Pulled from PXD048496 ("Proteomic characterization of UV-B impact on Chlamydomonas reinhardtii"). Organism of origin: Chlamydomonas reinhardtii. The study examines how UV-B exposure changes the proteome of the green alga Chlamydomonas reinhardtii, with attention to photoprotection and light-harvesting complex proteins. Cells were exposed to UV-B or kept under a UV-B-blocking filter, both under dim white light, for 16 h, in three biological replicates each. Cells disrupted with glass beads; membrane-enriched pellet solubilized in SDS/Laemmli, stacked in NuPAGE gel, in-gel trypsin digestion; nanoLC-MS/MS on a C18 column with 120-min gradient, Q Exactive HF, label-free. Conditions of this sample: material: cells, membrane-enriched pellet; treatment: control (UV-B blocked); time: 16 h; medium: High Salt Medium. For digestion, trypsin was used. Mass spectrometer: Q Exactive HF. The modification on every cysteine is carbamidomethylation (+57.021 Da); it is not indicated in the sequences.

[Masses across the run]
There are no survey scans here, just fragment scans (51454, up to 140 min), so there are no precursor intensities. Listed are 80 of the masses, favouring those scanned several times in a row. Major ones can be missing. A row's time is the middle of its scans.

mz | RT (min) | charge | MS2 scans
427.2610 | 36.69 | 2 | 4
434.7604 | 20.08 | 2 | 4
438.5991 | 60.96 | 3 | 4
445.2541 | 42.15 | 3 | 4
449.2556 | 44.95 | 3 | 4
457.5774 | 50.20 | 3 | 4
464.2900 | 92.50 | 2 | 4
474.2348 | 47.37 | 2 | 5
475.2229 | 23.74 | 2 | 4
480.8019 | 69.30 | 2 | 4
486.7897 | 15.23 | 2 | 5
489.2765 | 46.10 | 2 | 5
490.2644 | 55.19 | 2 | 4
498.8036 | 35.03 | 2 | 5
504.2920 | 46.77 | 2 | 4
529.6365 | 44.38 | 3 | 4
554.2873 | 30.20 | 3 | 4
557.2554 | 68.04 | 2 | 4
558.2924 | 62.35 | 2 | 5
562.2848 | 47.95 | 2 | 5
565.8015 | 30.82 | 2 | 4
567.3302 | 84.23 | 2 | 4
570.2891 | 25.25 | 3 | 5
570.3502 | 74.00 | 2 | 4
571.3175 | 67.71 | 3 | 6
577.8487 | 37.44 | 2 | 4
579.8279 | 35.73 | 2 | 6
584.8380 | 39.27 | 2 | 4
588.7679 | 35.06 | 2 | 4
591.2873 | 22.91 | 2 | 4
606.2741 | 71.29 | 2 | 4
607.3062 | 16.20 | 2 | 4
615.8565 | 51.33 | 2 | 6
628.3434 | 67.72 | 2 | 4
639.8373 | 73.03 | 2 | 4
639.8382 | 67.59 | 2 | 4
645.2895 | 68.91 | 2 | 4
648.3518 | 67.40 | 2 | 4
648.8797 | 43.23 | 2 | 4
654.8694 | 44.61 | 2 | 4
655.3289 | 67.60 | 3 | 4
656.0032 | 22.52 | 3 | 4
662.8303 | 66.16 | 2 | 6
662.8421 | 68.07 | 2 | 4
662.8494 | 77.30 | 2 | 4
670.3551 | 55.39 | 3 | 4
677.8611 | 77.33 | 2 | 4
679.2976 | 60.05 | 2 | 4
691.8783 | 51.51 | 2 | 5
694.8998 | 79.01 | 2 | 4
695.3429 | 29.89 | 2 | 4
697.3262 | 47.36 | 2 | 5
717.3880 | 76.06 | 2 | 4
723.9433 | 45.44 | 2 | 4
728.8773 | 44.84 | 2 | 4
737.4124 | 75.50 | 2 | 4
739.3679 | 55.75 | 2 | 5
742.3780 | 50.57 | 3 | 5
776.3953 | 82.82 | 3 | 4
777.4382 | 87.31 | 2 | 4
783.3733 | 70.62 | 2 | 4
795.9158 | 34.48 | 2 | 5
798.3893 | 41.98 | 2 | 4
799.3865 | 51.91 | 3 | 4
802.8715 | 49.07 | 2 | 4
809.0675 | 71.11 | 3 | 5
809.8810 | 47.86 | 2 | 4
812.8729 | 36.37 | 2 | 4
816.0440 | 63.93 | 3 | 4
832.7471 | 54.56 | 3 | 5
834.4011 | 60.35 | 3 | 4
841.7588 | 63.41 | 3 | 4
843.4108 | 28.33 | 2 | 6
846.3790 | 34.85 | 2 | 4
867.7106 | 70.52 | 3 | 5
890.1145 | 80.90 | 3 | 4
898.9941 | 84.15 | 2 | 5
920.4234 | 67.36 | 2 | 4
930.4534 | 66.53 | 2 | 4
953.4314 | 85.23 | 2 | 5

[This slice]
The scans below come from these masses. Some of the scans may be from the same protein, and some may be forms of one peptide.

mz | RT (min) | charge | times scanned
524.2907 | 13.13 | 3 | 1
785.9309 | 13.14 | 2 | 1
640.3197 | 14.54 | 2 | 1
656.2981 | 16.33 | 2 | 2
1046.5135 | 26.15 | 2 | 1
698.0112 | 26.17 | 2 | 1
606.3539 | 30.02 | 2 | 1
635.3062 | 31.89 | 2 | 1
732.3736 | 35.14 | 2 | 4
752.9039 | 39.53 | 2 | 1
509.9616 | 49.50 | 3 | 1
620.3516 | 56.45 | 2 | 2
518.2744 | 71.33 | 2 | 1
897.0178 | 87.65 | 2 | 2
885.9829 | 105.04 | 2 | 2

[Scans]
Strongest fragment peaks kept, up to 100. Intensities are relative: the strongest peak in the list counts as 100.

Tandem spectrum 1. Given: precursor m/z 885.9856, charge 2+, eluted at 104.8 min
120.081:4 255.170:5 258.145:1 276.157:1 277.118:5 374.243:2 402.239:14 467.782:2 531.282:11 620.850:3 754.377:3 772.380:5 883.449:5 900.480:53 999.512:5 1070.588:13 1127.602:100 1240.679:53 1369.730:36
ID: unassigned

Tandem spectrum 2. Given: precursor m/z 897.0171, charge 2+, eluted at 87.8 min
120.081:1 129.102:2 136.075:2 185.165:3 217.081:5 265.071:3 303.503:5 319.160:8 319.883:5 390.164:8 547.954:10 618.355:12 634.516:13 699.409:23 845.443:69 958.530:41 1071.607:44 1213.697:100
ID: LVAGPAAAALLAQTIEQR
Est. probability: 60%
Other candidates: something else 40%
Ions assigned: 1213.697 = y_11, 845.443 = y_7, 1071.607 = y_9, 958.530 = y_8, 185.165 = a_2

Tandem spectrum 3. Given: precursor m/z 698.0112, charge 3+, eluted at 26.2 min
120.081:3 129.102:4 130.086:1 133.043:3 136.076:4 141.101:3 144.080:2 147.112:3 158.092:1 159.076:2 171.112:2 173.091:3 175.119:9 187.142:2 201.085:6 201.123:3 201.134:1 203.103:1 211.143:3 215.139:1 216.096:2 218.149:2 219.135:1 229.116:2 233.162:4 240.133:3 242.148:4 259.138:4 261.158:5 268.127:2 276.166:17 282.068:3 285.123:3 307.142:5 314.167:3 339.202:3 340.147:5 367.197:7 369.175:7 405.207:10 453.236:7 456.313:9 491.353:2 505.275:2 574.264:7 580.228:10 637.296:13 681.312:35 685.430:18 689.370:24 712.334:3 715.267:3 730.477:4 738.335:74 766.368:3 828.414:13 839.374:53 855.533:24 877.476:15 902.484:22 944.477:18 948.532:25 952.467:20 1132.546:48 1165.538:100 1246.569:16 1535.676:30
ID: AELSGAGIEVPASATGGSSSSTR
Est. probability: 90%
Ions assigned: 1165.538 = y_13, 738.335 = y_8, 839.374 = y_9, 681.312 = y_7, 276.166 = y_2, 828.414 = b_9, 175.119 = y_1, 574.264 = y_13-H2O++, 201.085 = b_2, 259.138 = y_2-NH3, 242.148 = internal AGI, 314.167 = b_3, 173.091 = a_2, 201.123 = internal LS, 171.112 = internal GI, 159.076 = internal AS, 229.116 = internal EV, 216.096 = internal SGA, 158.092 = y_1-NH3

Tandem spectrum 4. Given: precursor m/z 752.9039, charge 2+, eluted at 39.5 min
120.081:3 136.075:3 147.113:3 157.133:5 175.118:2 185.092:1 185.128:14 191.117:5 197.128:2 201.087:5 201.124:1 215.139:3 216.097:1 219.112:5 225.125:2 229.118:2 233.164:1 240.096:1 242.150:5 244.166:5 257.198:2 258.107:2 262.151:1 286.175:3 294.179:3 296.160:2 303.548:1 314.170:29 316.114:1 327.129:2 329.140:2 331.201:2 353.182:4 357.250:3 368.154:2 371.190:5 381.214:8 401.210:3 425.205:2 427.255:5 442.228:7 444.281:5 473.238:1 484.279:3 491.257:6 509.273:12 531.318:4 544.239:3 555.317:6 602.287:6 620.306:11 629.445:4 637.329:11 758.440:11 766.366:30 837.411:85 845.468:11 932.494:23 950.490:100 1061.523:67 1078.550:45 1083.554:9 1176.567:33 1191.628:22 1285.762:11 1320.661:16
ID: IAELQLAEQQSFK
Est. probability: 99%
Ions assigned: 950.490 = y_8, 837.411 = y_7, 1061.523 = y_9-NH3, 1078.550 = y_9, 766.366 = y_6, 314.170 = b_3, 932.494 = y_8-H2O, 1191.628 = y_10, 1320.661 = y_11, 185.128 = b_2, 509.273 = y_4, 620.306 = y_5-NH3, 637.329 = y_5, 381.214 = y_3, 442.228 = internal AELQ, 555.317 = b_5, 491.257 = y_4-H2O, 242.150 = internal LQ, 157.133 = a_2, 201.087 = internal AE, 427.255 = b_4, 371.190 = internal ELQ, 353.182 = internal ELQ-H2O, 147.113 = y_1, 286.175 = a_3, 120.081 = F immonium, 484.279 = internal ELQL, 294.179 = y_2, 296.160 = b_3-H2O, 258.107 = internal EQ, 216.097 = internal QS, 240.096 = internal EQ-H2O

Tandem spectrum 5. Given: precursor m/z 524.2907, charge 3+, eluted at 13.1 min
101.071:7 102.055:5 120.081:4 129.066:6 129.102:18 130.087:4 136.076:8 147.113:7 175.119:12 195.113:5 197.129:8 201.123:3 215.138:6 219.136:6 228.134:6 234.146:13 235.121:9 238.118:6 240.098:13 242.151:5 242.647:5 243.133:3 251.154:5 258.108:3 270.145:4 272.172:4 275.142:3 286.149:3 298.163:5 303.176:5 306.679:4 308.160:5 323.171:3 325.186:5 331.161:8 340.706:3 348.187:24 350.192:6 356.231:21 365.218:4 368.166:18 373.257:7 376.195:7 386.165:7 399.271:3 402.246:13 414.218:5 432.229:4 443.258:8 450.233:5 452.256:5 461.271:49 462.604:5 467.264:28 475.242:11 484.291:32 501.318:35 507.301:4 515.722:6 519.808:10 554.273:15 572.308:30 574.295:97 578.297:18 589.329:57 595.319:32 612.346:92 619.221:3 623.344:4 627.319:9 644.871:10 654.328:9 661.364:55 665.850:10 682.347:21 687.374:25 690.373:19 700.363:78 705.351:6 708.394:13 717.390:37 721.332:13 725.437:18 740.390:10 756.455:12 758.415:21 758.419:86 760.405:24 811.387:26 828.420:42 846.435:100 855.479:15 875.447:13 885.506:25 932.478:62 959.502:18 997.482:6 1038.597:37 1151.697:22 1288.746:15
ID: KQVQQLEQQLNSK
Est. probability: 99%
Ions assigned: 846.435 = y_7, 612.346 = b_5, 700.363 = y_6-NH3, 589.329 = y_5, 461.271 = y_4, 828.420 = y_7-H2O, 717.390 = y_6, 484.291 = b_4, 595.319 = b_5-NH3, 572.308 = y_5-NH3, 467.264 = b_4-NH3, 348.187 = y_3, 356.231 = b_3, 959.502 = y_8, 725.437 = b_6, 129.102 = y_1-H2O, 234.146 = y_2, 708.394 = b_6-NH3, 240.098 = internal EQ-H2O, 443.258 = y_4-H2O, 331.161 = y_3-NH3, 386.165 = internal EQQ, 147.113 = y_1, 101.071 = Q immonium, 228.134 = internal QV, 215.138 = internal LE-CO, 350.192 = y_6-H2O++, 242.647 = b_4++, 298.163 = b_5-NH3++, 242.151 = internal QL, 102.055 = E immonium, 130.087 = y_1-NH3, 306.679 = b_5++, 120.081 = b_2-H2O++, 243.133 = internal LE, 258.108 = internal EQ

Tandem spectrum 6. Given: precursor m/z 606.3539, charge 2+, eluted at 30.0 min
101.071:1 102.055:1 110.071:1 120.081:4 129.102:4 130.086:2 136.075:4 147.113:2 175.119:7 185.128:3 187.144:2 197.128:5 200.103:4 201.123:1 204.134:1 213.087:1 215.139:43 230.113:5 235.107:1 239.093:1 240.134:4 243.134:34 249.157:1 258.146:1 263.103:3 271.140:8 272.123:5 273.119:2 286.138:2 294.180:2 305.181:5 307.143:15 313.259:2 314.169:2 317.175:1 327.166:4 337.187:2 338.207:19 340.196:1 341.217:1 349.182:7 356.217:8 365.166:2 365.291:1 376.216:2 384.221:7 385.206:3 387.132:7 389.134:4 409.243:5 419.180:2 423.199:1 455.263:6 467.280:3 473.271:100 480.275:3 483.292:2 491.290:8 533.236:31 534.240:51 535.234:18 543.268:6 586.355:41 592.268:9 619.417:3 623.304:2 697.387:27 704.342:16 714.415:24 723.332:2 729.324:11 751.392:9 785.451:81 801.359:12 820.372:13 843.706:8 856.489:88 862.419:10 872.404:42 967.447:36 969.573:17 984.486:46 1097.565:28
ID: ELLAAQLPAASK
Est. probability: 99%
Ions assigned: 473.271 = y_5, 856.489 = y_9, 785.451 = y_8, 215.139 = a_2, 586.355 = y_6, 243.134 = b_2, 697.387 = y_7-NH3, 714.415 = y_7, 338.207 = b_3-H2O, 969.573 = y_10, 356.217 = b_3, 271.140 = internal AAQ, 384.221 = y_8-H2O++, 455.263 = y_5-H2O, 305.181 = y_3, 409.243 = b_4-H2O, 230.113 = internal AAS, 129.102 = y_1-H2O, 327.166 = internal PAAS, 240.134 = internal PAA, 200.103 = internal AQ, 185.128 = internal LA, 147.113 = y_1, 376.216 = y_4, 130.086 = y_1-NH3, 102.055 = a_1, 101.071 = Q immonium

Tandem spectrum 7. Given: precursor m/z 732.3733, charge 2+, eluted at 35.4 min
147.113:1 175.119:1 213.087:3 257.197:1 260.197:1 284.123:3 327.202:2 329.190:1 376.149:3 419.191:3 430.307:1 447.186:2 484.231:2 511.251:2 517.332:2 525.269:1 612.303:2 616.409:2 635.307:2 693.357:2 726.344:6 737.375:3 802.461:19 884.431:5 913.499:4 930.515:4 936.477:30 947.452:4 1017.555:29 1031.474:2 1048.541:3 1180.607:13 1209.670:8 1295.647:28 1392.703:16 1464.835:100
ID: APDYSQGEVSGLLK
Est. probability: 99%
Ions assigned: 1017.555 = y_10, 1295.647 = y_12, 802.461 = y_8, 1392.703 = y_13, 1180.607 = y_11, 930.515 = y_9, 913.499 = y_9-NH3, 284.123 = b_3, 376.149 = internal PDY, 213.087 = internal PD, 419.191 = a_4, 616.409 = y_6, 447.186 = b_4, 517.332 = y_5, 430.307 = y_4, 260.197 = y_2, 147.113 = y_1

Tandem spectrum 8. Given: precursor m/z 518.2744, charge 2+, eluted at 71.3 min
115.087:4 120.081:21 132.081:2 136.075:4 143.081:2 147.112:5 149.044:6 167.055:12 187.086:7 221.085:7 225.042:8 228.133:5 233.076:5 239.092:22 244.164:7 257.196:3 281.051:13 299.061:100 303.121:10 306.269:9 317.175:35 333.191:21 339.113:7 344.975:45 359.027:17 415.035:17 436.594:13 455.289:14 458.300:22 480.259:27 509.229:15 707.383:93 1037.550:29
ID: AAWGGLFWK
Est. probability: 99%
Ions assigned: 707.383 = y_6, 317.175 = y_5-NH3++, 480.259 = y_3, 333.191 = y_2, 120.081 = F immonium, 228.133 = internal GGL, 147.112 = y_1, 115.087 = a_2, 143.081 = b_2

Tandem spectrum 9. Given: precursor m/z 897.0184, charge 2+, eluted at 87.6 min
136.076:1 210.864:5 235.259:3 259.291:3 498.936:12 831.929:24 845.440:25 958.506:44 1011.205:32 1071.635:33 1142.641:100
ID: LVAGPAAAALLAQTIEQR
Est. probability: 60%
Other candidates: something else 40%
Ions assigned: 1142.641 = y_10, 1071.635 = y_9, 845.440 = y_7

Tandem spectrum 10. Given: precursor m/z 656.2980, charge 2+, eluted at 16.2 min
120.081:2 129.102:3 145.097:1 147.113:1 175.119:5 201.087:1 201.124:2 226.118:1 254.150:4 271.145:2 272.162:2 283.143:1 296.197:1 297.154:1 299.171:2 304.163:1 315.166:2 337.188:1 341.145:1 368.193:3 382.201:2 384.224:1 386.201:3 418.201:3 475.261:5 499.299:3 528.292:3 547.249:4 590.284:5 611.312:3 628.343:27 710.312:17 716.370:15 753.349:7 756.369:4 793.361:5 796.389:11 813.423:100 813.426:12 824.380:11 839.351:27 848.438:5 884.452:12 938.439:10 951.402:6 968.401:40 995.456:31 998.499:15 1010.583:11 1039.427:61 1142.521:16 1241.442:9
ID: ASLAEEYENER selected as M+1
Est. probability: 99%
Ions assigned: 1039.427 = y_8, 968.401 = y_7, 839.351 = y_6, 710.312 = y_5, 175.119 = y_1, 254.150 = b_3-H2O, 547.249 = y_4, 418.201 = y_3, 272.162 = b_3, 304.163 = y_2

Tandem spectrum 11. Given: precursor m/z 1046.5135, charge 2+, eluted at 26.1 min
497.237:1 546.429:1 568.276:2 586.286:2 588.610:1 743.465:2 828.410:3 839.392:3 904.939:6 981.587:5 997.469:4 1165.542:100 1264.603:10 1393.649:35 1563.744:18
Same neutral mass as scan 3, at another charge and at about the same time. The peaks in common include that scan's b_9, y_9 and y_13.
ID: AELSGAGIEVPASATGGSSSSTR
Est. probability: 90%
Ions assigned: 1165.542 = y_13, 1393.649 = y_15, 1563.744 = y_17, 1264.603 = y_14, 997.469 = y_11, 839.392 = y_9, 828.410 = b_9, 586.286 = b_7, 568.276 = b_7-H2O

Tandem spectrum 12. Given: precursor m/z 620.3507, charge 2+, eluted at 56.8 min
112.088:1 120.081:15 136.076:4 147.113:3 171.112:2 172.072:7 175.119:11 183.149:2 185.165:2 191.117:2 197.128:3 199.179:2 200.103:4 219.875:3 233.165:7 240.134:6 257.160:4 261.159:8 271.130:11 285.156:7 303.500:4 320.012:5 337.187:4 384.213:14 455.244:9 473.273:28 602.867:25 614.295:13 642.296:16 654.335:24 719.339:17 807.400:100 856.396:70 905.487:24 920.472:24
Relative to scan 6, the neutral mass is about 27.99 Da heavier. The peaks in common include that scan's y_1 and y_5. Shifted by that mass: scan 6's b_2 to 271.130, b_3 to 384.213.
ID: (fo)-ELLAAQLPAASK
Est. probability: 75%
Other candidates: something else 25%
Ions assigned: 473.273 = y_5, 384.213 = b_3, 271.130 = b_2, 147.113 = y_1

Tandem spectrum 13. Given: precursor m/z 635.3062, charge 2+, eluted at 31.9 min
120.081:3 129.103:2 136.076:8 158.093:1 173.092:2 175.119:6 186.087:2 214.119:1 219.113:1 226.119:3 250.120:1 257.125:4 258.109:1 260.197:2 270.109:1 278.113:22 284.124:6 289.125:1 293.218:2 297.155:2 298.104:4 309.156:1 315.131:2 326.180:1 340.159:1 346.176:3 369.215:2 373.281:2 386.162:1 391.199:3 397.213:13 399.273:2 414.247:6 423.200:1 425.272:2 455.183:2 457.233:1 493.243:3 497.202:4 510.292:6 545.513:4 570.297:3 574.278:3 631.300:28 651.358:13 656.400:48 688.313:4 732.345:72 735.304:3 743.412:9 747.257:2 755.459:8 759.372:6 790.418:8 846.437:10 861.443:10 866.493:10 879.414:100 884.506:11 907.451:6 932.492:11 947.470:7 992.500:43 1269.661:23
ID: YNLFTGCPAAR
Est. probability: 99%
Ions assigned: 879.414 = y_8, 732.345 = y_7, 992.500 = y_9, 631.300 = y_6, 278.113 = b_2, 136.076 = Y immonium, 175.119 = y_1, 414.247 = y_4, 574.278 = y_5, 391.199 = b_3, 120.081 = F immonium, 250.120 = a_2, 158.093 = y_1-NH3

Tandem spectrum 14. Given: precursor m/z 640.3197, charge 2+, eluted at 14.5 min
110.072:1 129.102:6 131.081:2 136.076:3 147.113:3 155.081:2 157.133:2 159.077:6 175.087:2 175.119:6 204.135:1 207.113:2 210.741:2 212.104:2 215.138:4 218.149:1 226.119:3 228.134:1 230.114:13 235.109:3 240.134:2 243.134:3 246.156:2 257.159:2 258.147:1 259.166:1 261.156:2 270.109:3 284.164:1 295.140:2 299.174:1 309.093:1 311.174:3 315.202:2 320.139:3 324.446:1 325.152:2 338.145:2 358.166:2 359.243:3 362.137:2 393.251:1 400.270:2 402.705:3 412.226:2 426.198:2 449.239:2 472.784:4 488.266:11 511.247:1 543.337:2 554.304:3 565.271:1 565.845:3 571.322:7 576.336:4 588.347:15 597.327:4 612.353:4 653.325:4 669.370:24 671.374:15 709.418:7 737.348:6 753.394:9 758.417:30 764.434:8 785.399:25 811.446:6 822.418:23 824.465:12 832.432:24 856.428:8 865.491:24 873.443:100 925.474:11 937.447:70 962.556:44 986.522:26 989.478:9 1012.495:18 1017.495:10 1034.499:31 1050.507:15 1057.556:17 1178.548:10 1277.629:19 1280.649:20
ID: SAALDSM(ox)TGALAR
Est. probability: 99%
Ions assigned: 873.443 = y_9-CH4SO, 937.447 = y_9, 1034.499 = b_11, 758.417 = y_8-CH4SO, 986.522 = y_10-CH4SO, 822.418 = y_8, 588.347 = y_6, 1050.507 = y_10, 230.114 = b_3, 571.322 = y_6-NH3, 159.077 = b_2, 175.119 = y_1, 359.243 = y_3, 402.705 = y_8-H2O++, 131.081 = a_2, 246.156 = y_2, 212.104 = b_3-H2O

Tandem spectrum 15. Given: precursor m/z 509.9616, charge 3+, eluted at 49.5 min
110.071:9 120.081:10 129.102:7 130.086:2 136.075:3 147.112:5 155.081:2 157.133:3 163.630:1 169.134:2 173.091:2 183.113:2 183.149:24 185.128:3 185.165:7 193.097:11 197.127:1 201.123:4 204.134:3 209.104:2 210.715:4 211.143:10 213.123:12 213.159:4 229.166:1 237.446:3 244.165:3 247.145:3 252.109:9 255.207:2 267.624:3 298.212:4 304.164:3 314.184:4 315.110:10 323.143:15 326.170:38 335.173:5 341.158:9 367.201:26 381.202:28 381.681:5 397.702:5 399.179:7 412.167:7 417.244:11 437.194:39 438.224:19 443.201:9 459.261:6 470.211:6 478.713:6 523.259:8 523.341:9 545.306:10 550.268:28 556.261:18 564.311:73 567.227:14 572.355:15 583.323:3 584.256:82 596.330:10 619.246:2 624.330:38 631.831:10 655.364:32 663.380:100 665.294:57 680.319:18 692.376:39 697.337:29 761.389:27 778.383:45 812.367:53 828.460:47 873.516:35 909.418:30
ID: VLKPGCPLVFIER
Est. probability: 99%
Ions assigned: 663.380 = y_5, 564.311 = y_4, 873.516 = y_7, 655.364 = b_6, 417.244 = y_3, 120.081 = F immonium, 211.143 = b_4-NH3++, 315.110 = internal PGC, 185.165 = a_2, 213.159 = b_2, 304.164 = y_2

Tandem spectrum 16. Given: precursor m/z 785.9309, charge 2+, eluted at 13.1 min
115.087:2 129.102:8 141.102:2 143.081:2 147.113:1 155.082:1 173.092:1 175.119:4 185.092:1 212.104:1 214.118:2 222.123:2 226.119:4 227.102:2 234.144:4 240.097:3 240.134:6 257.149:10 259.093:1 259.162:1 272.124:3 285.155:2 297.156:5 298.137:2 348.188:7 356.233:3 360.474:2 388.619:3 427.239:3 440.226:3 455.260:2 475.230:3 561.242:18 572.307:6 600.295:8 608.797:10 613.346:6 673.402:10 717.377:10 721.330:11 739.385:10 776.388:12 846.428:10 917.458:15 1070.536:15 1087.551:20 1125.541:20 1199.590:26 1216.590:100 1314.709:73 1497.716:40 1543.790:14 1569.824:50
The same neutral mass as scan 5, in a different charge state and at about the same time. Shared peaks include that scan's b_3, y_1, y_2, y_3, y_6 and y_7.
ID: KQVQQLEQQLNSK
Est. probability: 99%
Ions assigned: 1314.709 = y_11, 1070.536 = y_9-NH3, 846.428 = y_7, 717.377 = y_6, 129.102 = y_1-H2O, 348.188 = y_3, 240.134 = b_2-NH3, 572.307 = y_5-NH3, 234.144 = y_2, 356.233 = b_3, 147.113 = y_1

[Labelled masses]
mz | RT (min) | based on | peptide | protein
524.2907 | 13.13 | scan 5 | KQVQQLEQQLNSK | Uncharacterized protein (A8IAV8)
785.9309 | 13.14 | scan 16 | KQVQQLEQQLNSK | Uncharacterized protein (A8IAV8)
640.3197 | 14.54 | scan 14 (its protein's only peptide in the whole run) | SAALDSM(ox)TGALAR | SAM domain-containing protein (A0A2K3CW56) (rests on one peptide)
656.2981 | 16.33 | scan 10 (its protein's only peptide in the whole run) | ASLAEEYENER selected as M+1 | SAM domain-containing protein (A0A2K3CW56) (rests on one peptide)
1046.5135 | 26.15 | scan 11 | AELSGAGIEVPASATGGSSSSTR | Uncharacterized protein (A0A2K3D3G3)
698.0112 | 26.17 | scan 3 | AELSGAGIEVPASATGGSSSSTR | Uncharacterized protein (A0A2K3D3G3)
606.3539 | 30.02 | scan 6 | ELLAAQLPAASK | FAD-binding FR-type domain-containing protein (A0A2K3D8R9)
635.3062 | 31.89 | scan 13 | YNLFTGCPAAR | T-complex protein 1 subunit eta (A0A2K3E6E9)
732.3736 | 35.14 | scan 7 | APDYSQGEVSGLLK | FAD-binding FR-type domain-containing protein (A0A2K3D8R9)
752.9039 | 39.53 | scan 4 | IAELQLAEQQSFK | Uncharacterized protein (A8IAV8)
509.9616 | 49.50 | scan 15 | VLKPGCPLVFIER | Methyltransferase type 11 domain-containing protein (A0A2K3DHN7)
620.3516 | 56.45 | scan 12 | (fo)-ELLAAQLPAASK (uncertain) | FAD-binding FR-type domain-containing protein (A0A2K3D8R9), if the peptide is right
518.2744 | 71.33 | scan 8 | AAWGGLFWK | FAD-binding FR-type domain-containing protein (A0A2K3D8R9)
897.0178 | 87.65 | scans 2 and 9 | LVAGPAAAALLAQTIEQR (uncertain) | Uncharacterized protein (A0A2K3D3G3), if the peptide is right
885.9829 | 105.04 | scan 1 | unassigned | -

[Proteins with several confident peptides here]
- Scans 4, 5 and 16: 2 peptides of Uncharacterized protein (CHLRE_10g434200v5, A8IAV8). These scans cover residues 67-79 and 93-105 of its 173 residues.
- Scans 6, 7 and 8: 3 peptides of FAD-binding FR-type domain-containing protein (CHLRE_11g481126v5, A0A2K3D8R9). These scans cover residues 175-183, 192-203 and 224-237 of its 249 residues. Scan 12 may belong here too.
- Scans 10 and 14: 2 peptides of SAM domain-containing protein (CHLRE_16g687182v5, A0A2K3CW56). These scans cover residues 37-47 and 345-357 of its 586 residues.